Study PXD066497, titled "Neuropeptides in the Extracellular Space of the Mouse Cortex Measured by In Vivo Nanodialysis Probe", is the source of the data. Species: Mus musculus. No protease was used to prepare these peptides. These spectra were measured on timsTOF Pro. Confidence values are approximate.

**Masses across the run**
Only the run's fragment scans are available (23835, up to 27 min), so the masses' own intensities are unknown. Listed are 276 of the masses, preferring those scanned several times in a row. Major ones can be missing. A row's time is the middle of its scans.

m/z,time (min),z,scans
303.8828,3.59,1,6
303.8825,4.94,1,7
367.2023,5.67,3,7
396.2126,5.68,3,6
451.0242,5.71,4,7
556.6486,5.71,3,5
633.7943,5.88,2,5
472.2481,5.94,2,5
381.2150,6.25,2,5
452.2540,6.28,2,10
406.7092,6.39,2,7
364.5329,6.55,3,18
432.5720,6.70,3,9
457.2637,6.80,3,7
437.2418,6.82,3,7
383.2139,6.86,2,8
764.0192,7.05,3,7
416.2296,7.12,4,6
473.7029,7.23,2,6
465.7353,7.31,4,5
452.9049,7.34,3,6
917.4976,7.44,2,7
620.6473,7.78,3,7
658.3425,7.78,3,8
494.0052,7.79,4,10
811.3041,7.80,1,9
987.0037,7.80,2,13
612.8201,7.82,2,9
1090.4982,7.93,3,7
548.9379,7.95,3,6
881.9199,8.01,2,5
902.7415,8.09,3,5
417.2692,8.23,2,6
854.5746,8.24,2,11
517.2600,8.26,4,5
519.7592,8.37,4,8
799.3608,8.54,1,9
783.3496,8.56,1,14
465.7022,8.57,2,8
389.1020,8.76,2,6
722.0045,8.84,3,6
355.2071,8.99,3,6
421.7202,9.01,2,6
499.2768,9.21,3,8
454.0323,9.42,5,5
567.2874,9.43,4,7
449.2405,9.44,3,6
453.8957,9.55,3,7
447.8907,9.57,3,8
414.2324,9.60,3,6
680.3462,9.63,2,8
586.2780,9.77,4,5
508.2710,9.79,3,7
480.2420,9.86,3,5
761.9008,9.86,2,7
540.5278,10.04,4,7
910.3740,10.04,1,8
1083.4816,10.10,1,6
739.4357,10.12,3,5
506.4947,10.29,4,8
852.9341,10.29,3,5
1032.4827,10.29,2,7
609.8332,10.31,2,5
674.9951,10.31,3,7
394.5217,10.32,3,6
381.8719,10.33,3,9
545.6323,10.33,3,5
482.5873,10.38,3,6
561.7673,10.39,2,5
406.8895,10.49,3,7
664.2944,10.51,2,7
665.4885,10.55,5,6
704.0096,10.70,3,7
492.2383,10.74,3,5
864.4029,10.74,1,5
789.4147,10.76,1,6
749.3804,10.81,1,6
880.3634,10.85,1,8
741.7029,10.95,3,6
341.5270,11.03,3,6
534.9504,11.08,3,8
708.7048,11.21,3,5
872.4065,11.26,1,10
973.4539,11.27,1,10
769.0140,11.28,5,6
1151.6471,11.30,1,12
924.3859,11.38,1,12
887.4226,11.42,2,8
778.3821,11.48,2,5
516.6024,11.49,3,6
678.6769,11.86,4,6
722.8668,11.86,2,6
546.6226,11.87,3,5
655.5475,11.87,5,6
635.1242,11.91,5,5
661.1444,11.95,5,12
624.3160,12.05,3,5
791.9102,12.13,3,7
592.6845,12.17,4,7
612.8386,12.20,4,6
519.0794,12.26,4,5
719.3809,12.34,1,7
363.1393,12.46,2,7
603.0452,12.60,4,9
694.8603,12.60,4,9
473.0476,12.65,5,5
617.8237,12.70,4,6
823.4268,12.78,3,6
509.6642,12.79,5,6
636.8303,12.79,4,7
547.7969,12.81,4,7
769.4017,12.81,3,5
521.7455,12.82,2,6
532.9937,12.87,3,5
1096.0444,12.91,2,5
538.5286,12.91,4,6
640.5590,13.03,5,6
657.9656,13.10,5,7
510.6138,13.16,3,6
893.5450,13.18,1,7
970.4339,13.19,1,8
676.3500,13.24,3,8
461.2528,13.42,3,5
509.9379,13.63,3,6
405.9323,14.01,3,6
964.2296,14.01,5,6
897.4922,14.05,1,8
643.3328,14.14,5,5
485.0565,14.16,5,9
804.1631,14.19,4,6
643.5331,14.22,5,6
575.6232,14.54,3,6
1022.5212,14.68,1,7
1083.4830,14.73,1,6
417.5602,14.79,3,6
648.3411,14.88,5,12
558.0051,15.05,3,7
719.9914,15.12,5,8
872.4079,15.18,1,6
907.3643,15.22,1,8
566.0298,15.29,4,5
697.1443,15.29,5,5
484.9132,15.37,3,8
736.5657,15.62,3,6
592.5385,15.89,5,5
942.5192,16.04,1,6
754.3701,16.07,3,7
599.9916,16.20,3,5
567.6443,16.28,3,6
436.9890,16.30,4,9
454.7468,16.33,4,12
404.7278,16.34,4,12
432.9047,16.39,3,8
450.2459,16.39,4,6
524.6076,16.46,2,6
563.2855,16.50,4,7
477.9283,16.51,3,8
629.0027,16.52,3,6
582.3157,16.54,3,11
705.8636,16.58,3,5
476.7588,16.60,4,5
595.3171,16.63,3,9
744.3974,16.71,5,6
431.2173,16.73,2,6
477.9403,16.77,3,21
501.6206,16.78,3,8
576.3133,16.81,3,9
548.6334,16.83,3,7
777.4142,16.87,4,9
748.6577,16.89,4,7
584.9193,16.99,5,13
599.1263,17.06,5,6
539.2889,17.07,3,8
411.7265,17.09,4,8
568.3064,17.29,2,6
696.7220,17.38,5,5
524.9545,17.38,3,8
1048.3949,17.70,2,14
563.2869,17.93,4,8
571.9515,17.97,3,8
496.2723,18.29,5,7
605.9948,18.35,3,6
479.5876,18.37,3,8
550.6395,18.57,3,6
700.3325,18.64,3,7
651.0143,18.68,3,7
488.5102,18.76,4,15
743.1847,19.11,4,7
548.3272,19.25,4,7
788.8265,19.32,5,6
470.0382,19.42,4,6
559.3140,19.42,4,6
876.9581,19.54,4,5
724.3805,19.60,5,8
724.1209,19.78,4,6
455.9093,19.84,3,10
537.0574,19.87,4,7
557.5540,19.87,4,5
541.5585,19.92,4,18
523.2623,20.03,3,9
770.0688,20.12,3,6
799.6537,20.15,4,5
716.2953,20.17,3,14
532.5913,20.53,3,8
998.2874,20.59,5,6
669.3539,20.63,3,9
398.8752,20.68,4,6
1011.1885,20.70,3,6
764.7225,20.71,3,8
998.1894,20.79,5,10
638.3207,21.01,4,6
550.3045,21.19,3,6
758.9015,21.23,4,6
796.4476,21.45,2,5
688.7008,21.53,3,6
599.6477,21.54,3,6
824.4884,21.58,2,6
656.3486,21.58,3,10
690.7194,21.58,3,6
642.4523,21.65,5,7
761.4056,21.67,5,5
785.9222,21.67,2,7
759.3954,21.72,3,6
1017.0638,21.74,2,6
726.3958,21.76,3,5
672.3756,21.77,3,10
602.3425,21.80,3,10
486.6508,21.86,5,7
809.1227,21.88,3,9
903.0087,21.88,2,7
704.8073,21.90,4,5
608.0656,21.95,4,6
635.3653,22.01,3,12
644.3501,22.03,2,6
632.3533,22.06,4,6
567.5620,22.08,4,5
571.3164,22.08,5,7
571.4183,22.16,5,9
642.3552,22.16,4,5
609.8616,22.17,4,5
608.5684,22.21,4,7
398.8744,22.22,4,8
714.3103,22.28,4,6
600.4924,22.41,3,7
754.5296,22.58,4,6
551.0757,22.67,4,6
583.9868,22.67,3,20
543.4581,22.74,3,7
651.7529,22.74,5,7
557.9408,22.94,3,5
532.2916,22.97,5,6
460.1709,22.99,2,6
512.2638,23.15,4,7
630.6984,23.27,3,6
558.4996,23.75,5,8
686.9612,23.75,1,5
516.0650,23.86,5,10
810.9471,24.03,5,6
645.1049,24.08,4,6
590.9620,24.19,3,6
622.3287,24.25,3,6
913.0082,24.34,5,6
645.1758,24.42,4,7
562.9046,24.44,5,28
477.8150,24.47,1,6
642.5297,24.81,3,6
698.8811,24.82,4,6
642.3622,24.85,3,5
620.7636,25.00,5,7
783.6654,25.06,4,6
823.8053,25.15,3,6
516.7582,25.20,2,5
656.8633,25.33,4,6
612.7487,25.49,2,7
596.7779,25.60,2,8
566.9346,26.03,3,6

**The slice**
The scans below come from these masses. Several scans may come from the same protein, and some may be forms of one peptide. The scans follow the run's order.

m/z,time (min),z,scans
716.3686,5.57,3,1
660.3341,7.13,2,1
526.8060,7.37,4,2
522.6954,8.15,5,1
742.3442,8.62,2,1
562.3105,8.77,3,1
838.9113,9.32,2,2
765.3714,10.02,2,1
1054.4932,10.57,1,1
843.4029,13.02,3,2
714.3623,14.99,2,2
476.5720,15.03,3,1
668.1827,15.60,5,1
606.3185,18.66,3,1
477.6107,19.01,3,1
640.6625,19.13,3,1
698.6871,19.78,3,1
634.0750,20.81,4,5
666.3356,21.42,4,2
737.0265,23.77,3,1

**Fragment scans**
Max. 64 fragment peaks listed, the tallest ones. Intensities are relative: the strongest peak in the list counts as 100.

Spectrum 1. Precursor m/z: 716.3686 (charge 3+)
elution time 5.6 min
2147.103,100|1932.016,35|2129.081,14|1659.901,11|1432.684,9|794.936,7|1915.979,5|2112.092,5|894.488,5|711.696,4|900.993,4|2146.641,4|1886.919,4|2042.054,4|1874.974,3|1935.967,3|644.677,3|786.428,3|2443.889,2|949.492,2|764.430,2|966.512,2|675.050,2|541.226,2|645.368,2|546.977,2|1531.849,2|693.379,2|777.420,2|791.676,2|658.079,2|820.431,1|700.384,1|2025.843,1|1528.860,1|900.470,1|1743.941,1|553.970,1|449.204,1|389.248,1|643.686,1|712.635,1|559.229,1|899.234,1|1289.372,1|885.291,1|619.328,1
Matched peaks:
ion	m/z
y3 +KKN	389.25
y13	1531.85
y14²⁺ +G	794.94
y15 +A	1659.90
y16²⁺ +Q	894.49
y18 +GS	1932.02
y18²⁺	966.51
y18³⁺	644.68
y14-NH3²⁺	786.43
y19-H2O	2042.05
parent	2147.10
ID: SQGSQAGGSQTLKRDKEKKN 0.90

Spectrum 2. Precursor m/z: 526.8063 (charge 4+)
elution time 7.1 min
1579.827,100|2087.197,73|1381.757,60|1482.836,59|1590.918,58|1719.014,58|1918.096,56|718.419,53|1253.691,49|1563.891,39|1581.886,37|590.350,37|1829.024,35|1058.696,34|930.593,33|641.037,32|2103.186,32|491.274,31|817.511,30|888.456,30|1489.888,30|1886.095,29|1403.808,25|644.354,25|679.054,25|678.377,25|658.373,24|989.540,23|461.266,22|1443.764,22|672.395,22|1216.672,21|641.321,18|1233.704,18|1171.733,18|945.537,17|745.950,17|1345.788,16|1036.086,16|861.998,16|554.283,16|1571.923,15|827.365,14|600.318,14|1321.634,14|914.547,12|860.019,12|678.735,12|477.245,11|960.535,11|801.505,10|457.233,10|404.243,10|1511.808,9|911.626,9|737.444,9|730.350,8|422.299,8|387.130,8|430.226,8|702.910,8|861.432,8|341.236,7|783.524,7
Matched peaks:
ion	m/z
y3 +KKE	404.24
y4 +S	491.27
y5 +V	590.35
y7 +VK	817.51
y8 +I	930.59
y9 +K	1058.70
y14	1489.89
y15 +T	1590.92
y16 +K	1719.01
y16²⁺	860.02
y19³⁺ +NAE	678.38
b13²⁺	644.35
b18	1829.02
internal AEKT	430.23
ID: ANAEKTSGSSIKIVKVSKKE 0.99

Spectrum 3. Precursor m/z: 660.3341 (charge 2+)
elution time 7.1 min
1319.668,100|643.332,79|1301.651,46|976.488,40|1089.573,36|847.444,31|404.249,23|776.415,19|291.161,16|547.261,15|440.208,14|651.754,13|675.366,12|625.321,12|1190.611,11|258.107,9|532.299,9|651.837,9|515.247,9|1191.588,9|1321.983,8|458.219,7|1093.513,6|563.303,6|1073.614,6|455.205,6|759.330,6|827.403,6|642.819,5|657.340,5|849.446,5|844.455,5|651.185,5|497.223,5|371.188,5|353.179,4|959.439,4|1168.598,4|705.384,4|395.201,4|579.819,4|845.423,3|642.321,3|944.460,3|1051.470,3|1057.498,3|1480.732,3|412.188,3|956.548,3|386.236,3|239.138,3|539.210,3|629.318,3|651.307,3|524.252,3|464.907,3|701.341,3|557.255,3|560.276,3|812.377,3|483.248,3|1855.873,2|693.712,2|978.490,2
Matched peaks:
ion	m/z
y5	547.26
y6 +K	675.37
y7 +T	776.42
y8 +A	847.44
y9 +E	976.49
y10 +I	1089.57
y11 +T	1190.61
b8	844.46
y4-H2O	458.22
b4-H2O	455.21
b8-NH3	827.40
parent-NH3²⁺	651.84
parent	1319.67
ID: ETIEATKAEEAK 0.99

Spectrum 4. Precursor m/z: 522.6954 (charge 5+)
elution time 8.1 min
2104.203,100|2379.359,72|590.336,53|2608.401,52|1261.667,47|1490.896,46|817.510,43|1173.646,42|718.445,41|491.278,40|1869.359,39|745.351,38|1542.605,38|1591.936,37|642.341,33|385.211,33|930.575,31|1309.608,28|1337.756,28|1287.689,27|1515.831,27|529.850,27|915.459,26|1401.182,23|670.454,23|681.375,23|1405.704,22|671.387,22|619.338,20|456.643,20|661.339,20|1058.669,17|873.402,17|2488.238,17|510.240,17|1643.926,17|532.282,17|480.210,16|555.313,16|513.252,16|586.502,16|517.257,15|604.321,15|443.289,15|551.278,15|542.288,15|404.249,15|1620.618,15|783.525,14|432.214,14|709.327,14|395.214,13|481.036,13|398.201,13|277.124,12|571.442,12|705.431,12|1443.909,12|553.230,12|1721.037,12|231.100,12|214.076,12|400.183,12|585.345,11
Compared with scan 2, this peptide measures about 505.24 Da heavier. Shared peaks include that scan's y3, y4 and y7.
Matched peaks:
ion	m/z
y3 +KKE	404.25
y4 +S	491.28
y6 +KV	718.45
y7 +V	817.51
y9²⁺ +KI	529.85
y20	2104.20
y22 +FK	2379.36
b2 +TE	231.10
b7-NH3	745.35
b8-H2O	873.40
ID: TEFKANAEKTSGSSIKIVKVSKKE 0.90

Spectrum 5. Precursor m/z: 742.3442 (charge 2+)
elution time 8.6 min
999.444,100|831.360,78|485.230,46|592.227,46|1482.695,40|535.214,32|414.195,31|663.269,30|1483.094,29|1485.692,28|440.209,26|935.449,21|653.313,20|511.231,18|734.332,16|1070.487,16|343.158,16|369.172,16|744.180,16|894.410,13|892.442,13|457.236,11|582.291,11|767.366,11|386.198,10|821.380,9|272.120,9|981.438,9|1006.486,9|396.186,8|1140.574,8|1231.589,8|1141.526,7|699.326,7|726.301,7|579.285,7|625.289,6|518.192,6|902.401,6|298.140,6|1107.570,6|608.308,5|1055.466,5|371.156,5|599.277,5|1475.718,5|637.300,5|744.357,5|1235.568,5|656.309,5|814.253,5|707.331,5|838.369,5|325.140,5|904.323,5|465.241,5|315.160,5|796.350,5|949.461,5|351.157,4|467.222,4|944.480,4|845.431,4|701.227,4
Matched peaks:
ion	m/z
y5	535.21
y6 +G	592.23
y7 +A	663.27
y9 +PA	831.36
y10 +A	902.40
y11 +P	999.44
y12 +A	1070.49
y13 +A	1141.53
b3 +AEA	272.12
b4 +A	343.16
b5 +A	414.20
b6 +A	485.23
b7 +P	582.29
b8 +A	653.31
b11 +PAA	892.44
b12 +G	949.46
b15 +PGQ	1231.59
y5-NH3	518.19
y11-CH4SO	935.45
y11-H2O	981.44
y12-CH4SO	1006.49
b5-H2O	396.19
b6-H2O	467.22
a5	386.20
a6	457.24
internal PAPAAG	465.24
ID: AEAAAAPAPAAGPGQM(ox)S 0.95 / AEAAAAPAPAAGP(ox)GQMS 0.05
The doubt is over which residue is modified.

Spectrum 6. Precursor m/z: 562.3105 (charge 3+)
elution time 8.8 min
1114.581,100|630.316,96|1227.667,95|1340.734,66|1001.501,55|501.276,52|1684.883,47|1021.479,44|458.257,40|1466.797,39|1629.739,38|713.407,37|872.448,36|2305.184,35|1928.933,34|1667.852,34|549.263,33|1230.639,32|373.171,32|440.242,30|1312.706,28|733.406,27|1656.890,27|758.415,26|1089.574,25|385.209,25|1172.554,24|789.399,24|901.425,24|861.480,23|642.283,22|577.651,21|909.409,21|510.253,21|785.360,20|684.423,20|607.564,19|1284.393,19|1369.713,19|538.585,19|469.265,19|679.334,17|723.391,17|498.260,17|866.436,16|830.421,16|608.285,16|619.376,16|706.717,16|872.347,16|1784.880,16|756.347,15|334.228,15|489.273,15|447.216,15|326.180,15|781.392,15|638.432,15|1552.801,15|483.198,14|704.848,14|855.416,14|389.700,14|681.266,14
Matched peaks:
ion	m/z
y6	758.42
y7 +N	872.45
y8 +E	1001.50
y9 +I	1114.58
y10 +I	1227.67
y11 +L	1340.73
b4	458.26
b6 +II	684.42
b11	1312.71
y7-NH3	855.42
b4-H2O	440.24
ID: TDKLIIENQEKPRT 0.99

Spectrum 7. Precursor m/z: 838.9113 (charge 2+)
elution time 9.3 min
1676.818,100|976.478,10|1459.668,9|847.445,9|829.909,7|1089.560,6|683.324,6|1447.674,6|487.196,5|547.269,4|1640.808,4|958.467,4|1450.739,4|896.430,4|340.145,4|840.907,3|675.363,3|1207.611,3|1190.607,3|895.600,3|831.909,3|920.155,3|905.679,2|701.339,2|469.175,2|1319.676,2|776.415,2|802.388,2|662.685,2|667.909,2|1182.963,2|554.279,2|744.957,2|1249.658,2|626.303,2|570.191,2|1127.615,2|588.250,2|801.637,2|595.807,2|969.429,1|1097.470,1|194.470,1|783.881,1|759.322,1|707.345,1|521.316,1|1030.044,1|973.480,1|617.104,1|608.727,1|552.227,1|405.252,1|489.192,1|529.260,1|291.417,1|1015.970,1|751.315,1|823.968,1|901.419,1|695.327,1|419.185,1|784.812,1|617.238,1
Relative to scan 3, this peptide measures about 357.15 Da heavier. Shared peaks include scan 3's y5, y6, y7, y8, y9, y10 and y11.
Matched peaks:
ion	m/z
y5	547.27
y6 +K	675.36
y7 +T	776.42
y8 +A	847.45
y9 +E	976.48
y10 +I	1089.56
y11 +T	1190.61
y11²⁺	595.81
y12 +E	1319.68
b4	487.20
b5 +T	588.25
b6 +I	701.34
b8 +EA	901.42
b13	1459.67
y5-H2O	529.26
y9-H2O	958.47
b3-H2O	340.15
b6-H2O	683.32
parent-H2O²⁺	829.91
parent	1676.82
ID: EVEETIEATKAEEAK 0.99

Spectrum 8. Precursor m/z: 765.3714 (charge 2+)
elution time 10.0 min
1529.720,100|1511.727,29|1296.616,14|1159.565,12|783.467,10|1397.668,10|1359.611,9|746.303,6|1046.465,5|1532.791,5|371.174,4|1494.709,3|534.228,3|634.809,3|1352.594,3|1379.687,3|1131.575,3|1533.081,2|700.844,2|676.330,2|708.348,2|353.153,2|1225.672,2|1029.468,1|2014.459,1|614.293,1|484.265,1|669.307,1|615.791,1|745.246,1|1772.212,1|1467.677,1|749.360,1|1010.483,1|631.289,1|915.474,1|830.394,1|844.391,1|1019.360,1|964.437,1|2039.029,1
Matched peaks:
ion	m/z
y7	844.39
y9 +SD	1046.47
y11²⁺ +AI	615.79
y12 +E	1359.61
b5	484.27
b11	1159.57
b12 +H	1296.62
b13 +T	1397.67
y3-H2O	353.15
b10-NH3	1029.47
b13-H2O	1379.69
a11	1131.58
parent	1529.72
ID: AVEAISDRTCIHTN 0.90

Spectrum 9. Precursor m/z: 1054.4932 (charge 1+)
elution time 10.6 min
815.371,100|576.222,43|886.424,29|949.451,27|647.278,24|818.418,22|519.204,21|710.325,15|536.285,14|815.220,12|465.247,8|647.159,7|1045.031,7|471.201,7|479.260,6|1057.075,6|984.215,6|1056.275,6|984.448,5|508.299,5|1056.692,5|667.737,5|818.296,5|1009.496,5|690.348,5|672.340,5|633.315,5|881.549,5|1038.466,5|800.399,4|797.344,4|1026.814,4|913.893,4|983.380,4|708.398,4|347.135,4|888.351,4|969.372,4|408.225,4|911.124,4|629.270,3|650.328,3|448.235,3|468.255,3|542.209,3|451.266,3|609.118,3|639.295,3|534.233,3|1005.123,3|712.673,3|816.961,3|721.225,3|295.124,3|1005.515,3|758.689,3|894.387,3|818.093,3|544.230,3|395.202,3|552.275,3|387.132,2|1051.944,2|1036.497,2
Matched peaks:
ion	m/z
y7	647.28
y9 +PA	815.37
y10 +A	886.42
b5	408.23
b6 +A	479.26
b7 +G	536.29
b9 +PG	690.35
b10 +Q	818.42
b11 +M	949.45
y7-H2O	629.27
b9-H2O	672.34
b10-H2O	800.40
a6	451.27
parent-H2O	1036.50
internal PAPAAG	465.25
ID: APAPAAGPGQMS 0.99

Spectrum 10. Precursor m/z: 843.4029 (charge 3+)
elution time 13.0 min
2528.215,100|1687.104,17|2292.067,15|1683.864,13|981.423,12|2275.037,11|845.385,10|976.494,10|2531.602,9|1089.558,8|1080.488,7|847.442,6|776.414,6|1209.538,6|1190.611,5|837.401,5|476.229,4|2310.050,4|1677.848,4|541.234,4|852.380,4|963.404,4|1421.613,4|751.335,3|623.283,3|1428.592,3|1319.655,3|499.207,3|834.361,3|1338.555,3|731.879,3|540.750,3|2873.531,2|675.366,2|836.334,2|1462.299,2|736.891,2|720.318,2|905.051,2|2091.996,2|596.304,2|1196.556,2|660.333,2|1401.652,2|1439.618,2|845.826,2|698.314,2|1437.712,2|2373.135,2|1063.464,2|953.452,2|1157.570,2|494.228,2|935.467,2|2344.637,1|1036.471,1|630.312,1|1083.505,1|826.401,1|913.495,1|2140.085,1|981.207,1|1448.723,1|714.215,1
Relative to scan 7, this peptide measures about 851.38 Da heavier. Recurring here: that scan's y6, y7, y8, y9, y10, y11 and y12. Moved by the same mass: that scan's b4 to 1338.56 (b11 here), b5 to 1439.62 (b12 here).
Matched peaks:
ion	m/z
y4	476.23
y6 +KA	675.37
y7 +T	776.41
y8 +A	847.44
y9 +E	976.49
y10 +I	1089.56
y11 +T	1190.61
y12 +E	1319.66
y12²⁺	660.33
y13 +E	1448.72
y17²⁺	953.45
y20 +QEE	2292.07
b4	494.23
b5 +E	623.28
b6 +Q	751.34
b7 +T	852.38
b8 +E	981.42
b9 +V	1080.49
b9²⁺	540.75
b10 +E	1209.54
b11 +E	1338.56
b12 +T	1439.62
b12²⁺	720.32
y20-NH3	2275.04
y21-H2O	2373.14
b7-H2O	834.36
b8-H2O	963.40
b9-NH3	1063.46
b12-H2O	1421.61
parent-H2O³⁺	837.40
ID: HVQEEQTEVEETIEATKAEEAK 0.99

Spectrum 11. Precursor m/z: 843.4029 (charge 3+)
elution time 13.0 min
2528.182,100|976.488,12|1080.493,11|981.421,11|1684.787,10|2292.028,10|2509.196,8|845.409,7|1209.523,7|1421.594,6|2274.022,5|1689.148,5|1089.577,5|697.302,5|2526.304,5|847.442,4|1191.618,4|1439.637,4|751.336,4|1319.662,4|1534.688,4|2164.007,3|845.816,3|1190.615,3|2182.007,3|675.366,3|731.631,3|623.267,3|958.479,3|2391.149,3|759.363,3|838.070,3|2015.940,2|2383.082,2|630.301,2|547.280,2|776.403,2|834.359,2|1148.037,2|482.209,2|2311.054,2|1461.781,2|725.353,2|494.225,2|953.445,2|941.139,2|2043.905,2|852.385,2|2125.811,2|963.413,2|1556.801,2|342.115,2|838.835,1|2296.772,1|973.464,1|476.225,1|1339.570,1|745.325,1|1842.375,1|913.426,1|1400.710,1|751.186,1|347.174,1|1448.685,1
Same precursor as scan 10 and at about the same time. Recurring here: that scan's y6, y7, y8, y9, y10, y11, y12 and y20.
Matched peaks:
ion	m/z
y5	547.28
y6 +K	675.37
y7 +T	776.40
y8 +A	847.44
y9 +E	976.49
y10 +I	1089.58
y11 +T	1190.62
y12 +E	1319.66
y13 +E	1448.69
y19	2164.01
y20 +Q	2292.03
y21 +V	2391.15
b5	623.27
b6 +Q	751.34
b7 +T	852.39
b8 +E	981.42
b9 +V	1080.49
b10 +E	1209.52
b12 +ET	1439.64
b19	2182.01
b20 +E	2311.05
y9-H2O	958.48
y20-H2O	2274.02
b4-H2O	476.23
b7-H2O	834.36
b8-H2O	963.41
b8-H2O²⁺	482.21
b12-H2O	1421.59
b13-H2O	1534.69
parent	2528.18
y11 iso1	1191.62
ID: HVQEEQTEVEETIEATKAEEAK 0.99

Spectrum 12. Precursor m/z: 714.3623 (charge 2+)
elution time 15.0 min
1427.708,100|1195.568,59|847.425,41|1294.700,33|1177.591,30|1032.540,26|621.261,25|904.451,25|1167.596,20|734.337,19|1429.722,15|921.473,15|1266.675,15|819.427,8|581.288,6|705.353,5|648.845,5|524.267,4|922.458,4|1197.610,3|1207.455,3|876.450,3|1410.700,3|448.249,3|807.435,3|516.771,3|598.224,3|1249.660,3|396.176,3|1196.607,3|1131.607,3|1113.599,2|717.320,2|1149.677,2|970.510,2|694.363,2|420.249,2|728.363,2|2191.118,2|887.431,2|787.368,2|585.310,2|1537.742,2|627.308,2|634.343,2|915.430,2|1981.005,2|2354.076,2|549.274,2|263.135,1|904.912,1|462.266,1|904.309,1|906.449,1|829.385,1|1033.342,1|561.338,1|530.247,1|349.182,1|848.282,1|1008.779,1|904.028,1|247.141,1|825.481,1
Matched peaks:
ion	m/z
y3 +YVD	396.18
y4 +K	524.27
y5 +G	581.29
y6 +L	694.36
b5	621.26
b6 +I	734.34
b7 +L	847.43
b8 +G	904.45
b9 +K	1032.54
b9²⁺	516.77
b11 +YV	1294.70
b6-NH3	717.32
b8-NH3	887.43
b10-H2O	1177.59
a7	819.43
a8	876.45
a11	1266.68
parent-H2O²⁺	705.35
parent	1427.71
internal YV	263.14
internal GKY	349.18
internal GKYV	448.25
internal LGKY	462.27
ID: FRDSDILGKYVD 0.98

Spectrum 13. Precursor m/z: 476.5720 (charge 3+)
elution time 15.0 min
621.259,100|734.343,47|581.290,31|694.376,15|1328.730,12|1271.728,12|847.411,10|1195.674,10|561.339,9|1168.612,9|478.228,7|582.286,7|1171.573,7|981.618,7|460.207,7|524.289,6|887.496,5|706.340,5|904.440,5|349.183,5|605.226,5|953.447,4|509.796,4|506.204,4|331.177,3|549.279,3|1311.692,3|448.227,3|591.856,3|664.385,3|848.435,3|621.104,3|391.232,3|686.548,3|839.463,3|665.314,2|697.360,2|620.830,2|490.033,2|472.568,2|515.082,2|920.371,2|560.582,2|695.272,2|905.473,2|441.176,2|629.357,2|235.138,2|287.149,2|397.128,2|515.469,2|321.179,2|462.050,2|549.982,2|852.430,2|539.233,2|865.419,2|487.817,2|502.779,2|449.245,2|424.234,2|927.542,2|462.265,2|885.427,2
Same neutral mass as scan 12, at another charge and at about the same time. The peaks in common include scan 12's b5, b6, b8, y5 and y6.
Matched peaks:
ion	m/z
y5	581.29
y6 +L	694.38
b5	621.26
b6 +I	734.34
b8 +LG	904.44
b2-NH3	287.15
internal GKY	349.18
internal KYV	391.23
internal LGKY	462.27
ID: FRDSDILGKYVD 0.90

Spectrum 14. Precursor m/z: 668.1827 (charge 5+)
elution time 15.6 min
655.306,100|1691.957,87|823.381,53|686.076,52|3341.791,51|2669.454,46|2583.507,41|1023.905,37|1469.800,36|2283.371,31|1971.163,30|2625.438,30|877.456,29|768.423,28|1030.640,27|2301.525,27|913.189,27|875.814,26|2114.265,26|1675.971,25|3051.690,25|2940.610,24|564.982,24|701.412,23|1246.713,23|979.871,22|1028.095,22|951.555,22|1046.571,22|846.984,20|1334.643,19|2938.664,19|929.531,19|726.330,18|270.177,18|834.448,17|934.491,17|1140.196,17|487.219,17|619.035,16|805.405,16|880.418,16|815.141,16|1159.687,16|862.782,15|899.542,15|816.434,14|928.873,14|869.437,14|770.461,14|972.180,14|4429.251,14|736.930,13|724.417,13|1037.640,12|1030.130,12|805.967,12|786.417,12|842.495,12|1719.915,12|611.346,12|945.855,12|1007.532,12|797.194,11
Matched peaks: none made
ID: no peptide assigned

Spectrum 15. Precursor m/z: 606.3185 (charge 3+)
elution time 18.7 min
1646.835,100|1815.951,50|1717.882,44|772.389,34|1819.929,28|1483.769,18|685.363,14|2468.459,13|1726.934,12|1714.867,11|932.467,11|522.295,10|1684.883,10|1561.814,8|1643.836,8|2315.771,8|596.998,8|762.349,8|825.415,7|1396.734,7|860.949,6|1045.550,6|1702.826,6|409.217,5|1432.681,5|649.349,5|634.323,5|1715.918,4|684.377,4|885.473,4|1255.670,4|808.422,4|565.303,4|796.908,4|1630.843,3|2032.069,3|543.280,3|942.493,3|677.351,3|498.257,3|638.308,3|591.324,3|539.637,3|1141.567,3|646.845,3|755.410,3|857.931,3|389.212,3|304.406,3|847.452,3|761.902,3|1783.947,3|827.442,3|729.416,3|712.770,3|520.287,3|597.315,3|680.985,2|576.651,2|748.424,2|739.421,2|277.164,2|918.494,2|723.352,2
Matched peaks:
ion	m/z
y3 +RFS	409.22
y4 +I	522.30
y5 +Y	685.36
y6 +S	772.39
y7 +L	885.47
y8 +G	942.49
y11²⁺ +RQA	649.35
y12 +W	1483.77
y13 +Y	1646.84
y14 +A	1717.88
b8	932.47
b9 +L	1045.55
b14-H2O²⁺	847.45
internal SYIR	520.29
ID: VAYWRQAGLSYIRFS 0.99

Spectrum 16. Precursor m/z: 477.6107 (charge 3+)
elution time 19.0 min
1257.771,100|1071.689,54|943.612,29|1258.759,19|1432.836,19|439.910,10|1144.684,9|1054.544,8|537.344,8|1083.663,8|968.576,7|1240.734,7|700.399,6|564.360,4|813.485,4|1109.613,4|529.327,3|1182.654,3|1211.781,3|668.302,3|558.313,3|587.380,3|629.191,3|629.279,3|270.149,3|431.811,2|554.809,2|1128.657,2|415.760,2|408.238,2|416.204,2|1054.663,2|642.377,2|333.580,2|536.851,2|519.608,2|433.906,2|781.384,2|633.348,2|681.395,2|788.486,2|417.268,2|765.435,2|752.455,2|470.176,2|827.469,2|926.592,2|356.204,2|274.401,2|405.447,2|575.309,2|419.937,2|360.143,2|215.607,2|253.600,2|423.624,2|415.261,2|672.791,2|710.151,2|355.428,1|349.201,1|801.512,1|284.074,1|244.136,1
Matched peaks:
ion	m/z
y5	587.38
y7²⁺ +SR	415.76
y8 +L	943.61
y9 +K	1071.69
y10 +W	1257.77
b2 +(ac)-MW	360.14
y7-NH3	813.49
y9-NH3	1054.66
y10-NH3	1240.73
ID: (ac)-MWKLSRSRVLL 0.90

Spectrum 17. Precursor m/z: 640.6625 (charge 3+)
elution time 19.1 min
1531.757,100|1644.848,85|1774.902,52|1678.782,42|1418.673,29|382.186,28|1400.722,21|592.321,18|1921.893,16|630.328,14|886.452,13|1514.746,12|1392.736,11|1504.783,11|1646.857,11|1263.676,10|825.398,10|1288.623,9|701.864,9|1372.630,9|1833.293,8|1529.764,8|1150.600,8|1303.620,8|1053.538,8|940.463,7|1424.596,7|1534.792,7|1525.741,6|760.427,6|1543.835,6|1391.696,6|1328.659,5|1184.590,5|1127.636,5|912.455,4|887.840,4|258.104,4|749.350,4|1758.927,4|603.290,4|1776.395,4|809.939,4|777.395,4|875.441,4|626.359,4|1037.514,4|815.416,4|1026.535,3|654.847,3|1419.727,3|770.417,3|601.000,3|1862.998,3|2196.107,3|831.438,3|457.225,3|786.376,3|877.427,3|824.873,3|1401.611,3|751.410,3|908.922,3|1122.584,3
Matched peaks:
ion	m/z
y11	1328.66
b3 +MIH	382.19
b5 +PI	592.32
b7 +PA	760.43
b8 +D	875.44
b12	1418.67
b13 +L	1531.76
b14 +I	1644.85
y2-H2O	258.10
y15-NH3²⁺	886.45
b13-NH3	1514.75
internal WRN	457.23
ID: MIHPIPADSWRNLIEQ 0.80

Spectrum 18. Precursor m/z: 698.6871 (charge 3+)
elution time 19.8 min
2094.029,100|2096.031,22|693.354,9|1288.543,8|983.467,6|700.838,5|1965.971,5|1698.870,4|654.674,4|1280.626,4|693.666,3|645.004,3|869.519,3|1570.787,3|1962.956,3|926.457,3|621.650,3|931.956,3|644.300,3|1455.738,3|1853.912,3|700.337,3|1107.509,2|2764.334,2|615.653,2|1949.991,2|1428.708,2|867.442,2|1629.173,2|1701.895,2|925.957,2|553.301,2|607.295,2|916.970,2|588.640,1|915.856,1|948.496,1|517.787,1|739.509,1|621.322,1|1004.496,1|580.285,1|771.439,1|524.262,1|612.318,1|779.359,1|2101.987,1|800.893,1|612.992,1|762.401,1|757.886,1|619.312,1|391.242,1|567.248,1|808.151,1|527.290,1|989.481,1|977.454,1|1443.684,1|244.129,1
Relative to scan 12, the neutral mass is about 666.33 Da heavier. Shared peaks include scan 12's y4. Shifted by that mass: that scan's b8 to 1570.79 (b13 here), b9 to 1698.87 (b14 here).
Matched peaks:
ion	m/z
y4	524.26
y11	1280.63
y15²⁺	925.96
y16 +D	1965.97
y16²⁺	983.47
b2 +KD	244.13
b10²⁺	644.30
b11²⁺ +I	700.84
b13 +LG	1570.79
b14 +K	1698.87
y10-NH3	1107.51
y13-NH3²⁺	762.40
y15-H2O²⁺	916.97
parent	2094.03
y15²⁺ iso1	926.46
ID: KDYFLFRDSDILGKYVD 0.90

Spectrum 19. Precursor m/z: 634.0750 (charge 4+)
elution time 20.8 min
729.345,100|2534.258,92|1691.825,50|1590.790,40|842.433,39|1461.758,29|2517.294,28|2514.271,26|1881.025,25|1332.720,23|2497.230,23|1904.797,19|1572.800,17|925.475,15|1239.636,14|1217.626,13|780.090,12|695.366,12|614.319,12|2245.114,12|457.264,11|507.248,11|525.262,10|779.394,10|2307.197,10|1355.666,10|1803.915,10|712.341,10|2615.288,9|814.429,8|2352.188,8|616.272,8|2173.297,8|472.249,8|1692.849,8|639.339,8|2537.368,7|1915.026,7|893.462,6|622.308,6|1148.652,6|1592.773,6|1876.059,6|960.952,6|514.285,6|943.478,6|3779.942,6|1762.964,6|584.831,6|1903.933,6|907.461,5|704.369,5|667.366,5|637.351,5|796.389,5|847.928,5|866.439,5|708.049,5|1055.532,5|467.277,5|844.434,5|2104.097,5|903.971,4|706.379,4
Matched peaks:
ion	m/z
y10	1332.72
y11 +E	1461.76
y12 +E	1590.79
y13 +T	1691.83
b5	614.32
b6 +D	729.35
b7 +L	842.43
b8 +T	943.48
b8²⁺	472.25
b17³⁺	695.37
y12-H2O	1572.80
b4-H2O	467.28
b8-H2O	925.48
ID: IRNTEDLTEEWLREKLGFFH 0.90

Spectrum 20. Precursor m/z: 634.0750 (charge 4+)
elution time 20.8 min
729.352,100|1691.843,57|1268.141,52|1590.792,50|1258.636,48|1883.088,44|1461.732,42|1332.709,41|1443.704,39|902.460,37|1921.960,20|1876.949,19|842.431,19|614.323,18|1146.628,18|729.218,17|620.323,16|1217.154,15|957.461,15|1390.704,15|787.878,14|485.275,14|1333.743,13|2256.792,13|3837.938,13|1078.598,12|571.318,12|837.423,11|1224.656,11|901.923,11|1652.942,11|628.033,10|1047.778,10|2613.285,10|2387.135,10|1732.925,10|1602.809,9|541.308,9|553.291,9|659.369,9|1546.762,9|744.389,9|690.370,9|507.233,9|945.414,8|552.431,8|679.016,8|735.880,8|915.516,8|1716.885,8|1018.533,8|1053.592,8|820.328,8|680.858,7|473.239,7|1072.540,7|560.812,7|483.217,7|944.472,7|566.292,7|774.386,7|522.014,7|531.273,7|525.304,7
Same precursor as scan 19 and at about the same time. Shared peaks include that scan's b5, b6, b7, y10, y11, y12 and y13.
Matched peaks:
ion	m/z
y4	507.23
y5 +L	620.32
y9	1146.63
y10 +W	1332.71
y11 +E	1461.73
y12 +E	1590.79
y13 +T	1691.84
b4	485.28
b5 +E	614.32
b6 +D	729.35
b7 +L	842.43
b9 +TE	1072.54
b18³⁺	744.39
y13-H2O²⁺	837.42
ID: IRNTEDLTEEWLREKLGFFH 0.99

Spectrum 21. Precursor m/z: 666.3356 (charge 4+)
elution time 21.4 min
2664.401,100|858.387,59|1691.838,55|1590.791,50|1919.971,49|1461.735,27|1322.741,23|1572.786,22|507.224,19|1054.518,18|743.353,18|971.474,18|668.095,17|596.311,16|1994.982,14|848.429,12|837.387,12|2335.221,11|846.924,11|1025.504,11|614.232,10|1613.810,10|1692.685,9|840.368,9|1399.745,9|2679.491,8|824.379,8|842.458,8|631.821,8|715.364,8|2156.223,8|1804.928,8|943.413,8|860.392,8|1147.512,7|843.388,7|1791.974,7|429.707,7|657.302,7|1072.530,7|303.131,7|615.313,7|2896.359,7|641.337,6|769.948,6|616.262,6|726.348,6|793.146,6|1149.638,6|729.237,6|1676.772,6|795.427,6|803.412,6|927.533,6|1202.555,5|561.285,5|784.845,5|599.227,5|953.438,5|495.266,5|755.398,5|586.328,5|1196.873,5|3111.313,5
Against scan 19, the neutral mass is about 129.04 Da heavier. The peaks in common include that scan's y11, y12 and y13. Shifted by that mass: scan 19's b5 to 743.35 (b6 here), b6 to 858.39 (b7 here), b7 to 971.47 (b8 here), b8 to 1072.53 (b9 here).
Matched peaks:
ion	m/z
y4	507.22
y11	1461.74
y12 +E	1590.79
y13 +T	1691.84
y14 +L	1804.93
y15 +D	1919.97
b6	743.35
b7 +D	858.39
b7²⁺	429.71
b8 +L	971.47
b9 +T	1072.53
y12-H2O	1572.79
b4-H2O	495.27
b5-H2O	596.31
b6-NH3	726.35
b7-H2O	840.37
b9-H2O	1054.52
b11-NH3²⁺	657.30
ID: EIRNTEDLTEEWLREKLGFFH 0.90

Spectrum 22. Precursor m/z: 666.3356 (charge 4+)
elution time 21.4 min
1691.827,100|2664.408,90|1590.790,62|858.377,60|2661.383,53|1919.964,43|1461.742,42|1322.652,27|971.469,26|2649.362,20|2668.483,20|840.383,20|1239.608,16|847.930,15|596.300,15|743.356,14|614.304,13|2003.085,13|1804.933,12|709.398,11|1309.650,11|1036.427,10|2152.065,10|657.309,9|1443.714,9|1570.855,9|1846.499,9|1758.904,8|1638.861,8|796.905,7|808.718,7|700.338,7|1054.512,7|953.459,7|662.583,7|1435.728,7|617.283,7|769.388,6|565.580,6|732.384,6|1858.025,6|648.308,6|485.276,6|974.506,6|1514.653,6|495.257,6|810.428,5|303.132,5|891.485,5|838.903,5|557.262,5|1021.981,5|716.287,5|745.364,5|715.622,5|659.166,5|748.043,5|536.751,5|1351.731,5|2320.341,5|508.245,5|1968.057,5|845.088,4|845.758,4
Same precursor as scan 21 and at about the same time. Shared peaks include scan 21's b6, b7, b8, y11, y12, y13, y14 and y15.
Matched peaks:
ion	m/z
y11	1461.74
y12 +E	1590.79
y13 +T	1691.83
y14 +L	1804.93
y15 +D	1919.96
y20³⁺	845.09
b6	743.36
b7 +D	858.38
b8 +L	971.47
b9²⁺ +T	536.75
b16²⁺	1021.98
y11-H2O	1443.71
b4-H2O	495.26
b5-H2O	596.30
b7-H2O	840.38
b8-H2O	953.46
b9-H2O	1054.51
internal IRNT	485.28
ID: EIRNTEDLTEEWLREKLGFFH 0.90

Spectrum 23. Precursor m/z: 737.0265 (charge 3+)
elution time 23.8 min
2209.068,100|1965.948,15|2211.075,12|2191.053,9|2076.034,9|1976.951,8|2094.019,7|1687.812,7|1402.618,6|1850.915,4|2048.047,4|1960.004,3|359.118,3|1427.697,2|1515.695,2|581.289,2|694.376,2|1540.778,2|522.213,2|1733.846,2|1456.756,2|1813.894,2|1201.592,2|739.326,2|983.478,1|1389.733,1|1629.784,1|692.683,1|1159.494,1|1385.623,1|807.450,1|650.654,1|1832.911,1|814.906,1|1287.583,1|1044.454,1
Compared with scan 18, this peptide measures about 115.02 Da heavier. The peaks in common include that scan's y16 and y16²⁺. Shifted by that mass: that scan's b14 to 1813.89 (b15 here).
Matched peaks:
ion	m/z
y5	581.29
y6 +L	694.38
y7 +I	807.45
y12	1427.70
y13 +L	1540.78
y15 +YF	1850.92
y16 +D	1965.95
y16²⁺	983.48
y17 +K	2094.02
b4	522.21
b10	1287.58
b11 +D	1402.62
b12 +I	1515.70
b13²⁺ +L	814.91
b15 +GK	1813.89
b16 +Y	1976.95
b17 +V	2076.03
y15-H2O	1832.91
parent	2209.07
ID: DKDYFLFRDSDILGKYVD 0.99

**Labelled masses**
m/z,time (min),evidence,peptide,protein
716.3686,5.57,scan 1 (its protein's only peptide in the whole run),SQGSQAGGSQTLKRDKEKKN,Septin6 (rests on one peptide)
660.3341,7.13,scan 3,ETIEATKAEEAK,Nefl
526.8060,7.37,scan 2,ANAEKTSGSSIKIVKVSKKE,Atp5f1e
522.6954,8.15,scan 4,TEFKANAEKTSGSSIKIVKVSKKE,Atp5f1e
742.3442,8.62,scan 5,AEAAAAPAPAAGPGQM(ox)S (site uncertain),Atp5f1d
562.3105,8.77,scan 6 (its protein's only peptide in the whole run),TDKLIIENQEKPRT,Lyrm4 (rests on one peptide)
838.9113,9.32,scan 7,EVEETIEATKAEEAK,Nefl
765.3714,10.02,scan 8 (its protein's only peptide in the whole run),AVEAISDRTCIHTN,Ctsb (rests on one peptide)
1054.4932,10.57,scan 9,APAPAAGPGQMS,Atp5f1d
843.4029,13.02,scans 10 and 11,HVQEEQTEVEETIEATKAEEAK,Nefl
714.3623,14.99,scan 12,FRDSDILGKYVD,Hspe1
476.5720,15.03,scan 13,FRDSDILGKYVD,Hspe1
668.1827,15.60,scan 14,not assigned,-
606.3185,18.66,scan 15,VAYWRQAGLSYIRFS,Atp5f1e
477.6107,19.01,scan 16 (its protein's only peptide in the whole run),(ac)-MWKLSRSRVLL,Tdrp (rests on one peptide)
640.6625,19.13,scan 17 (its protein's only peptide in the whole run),MIHPIPADSWRNLIEQ (uncertain),"Ngef, if the peptide is right (rests on one peptide)"
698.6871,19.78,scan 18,KDYFLFRDSDILGKYVD,Hspe1
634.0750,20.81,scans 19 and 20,IRNTEDLTEEWLREKLGFFH,Gmfb
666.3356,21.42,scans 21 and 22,EIRNTEDLTEEWLREKLGFFH,Gmfb
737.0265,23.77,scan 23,DKDYFLFRDSDILGKYVD,Hspe1

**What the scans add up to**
- Scans 2, 4 and 15: 3 peptides of ATP synthase F(1) complex subunit epsilon, mitochondrial (Atp5f1e, P56382). These scans cover residues 2-16 and 29-52 of its 52 residues.
- Scans 3, 7, 10 and 11: 3 peptides of Neurofilament light polypeptide (Nefl, P08551). These scans cover residues 447-468 of its 543 residues.
- Scans 5 and 9: 2 peptides of ATP synthase F(1) complex subunit delta, mitochondrial (Atp5f1d, Q9D3D9). These scans cover residues 23-39 of its 168 residues.
- Scans 12, 13, 18 and 23: 3 peptides of 10 kDa heat shock protein, mitochondrial (Hspe1, Q64433). These scans cover residues 85-102 of its 102 residues.
- Scans 19, 20, 21 and 22: 2 peptides of Glia maturation factor beta (Gmfb, Q9CQI3). These scans cover residues 122-142 of its 142 residues.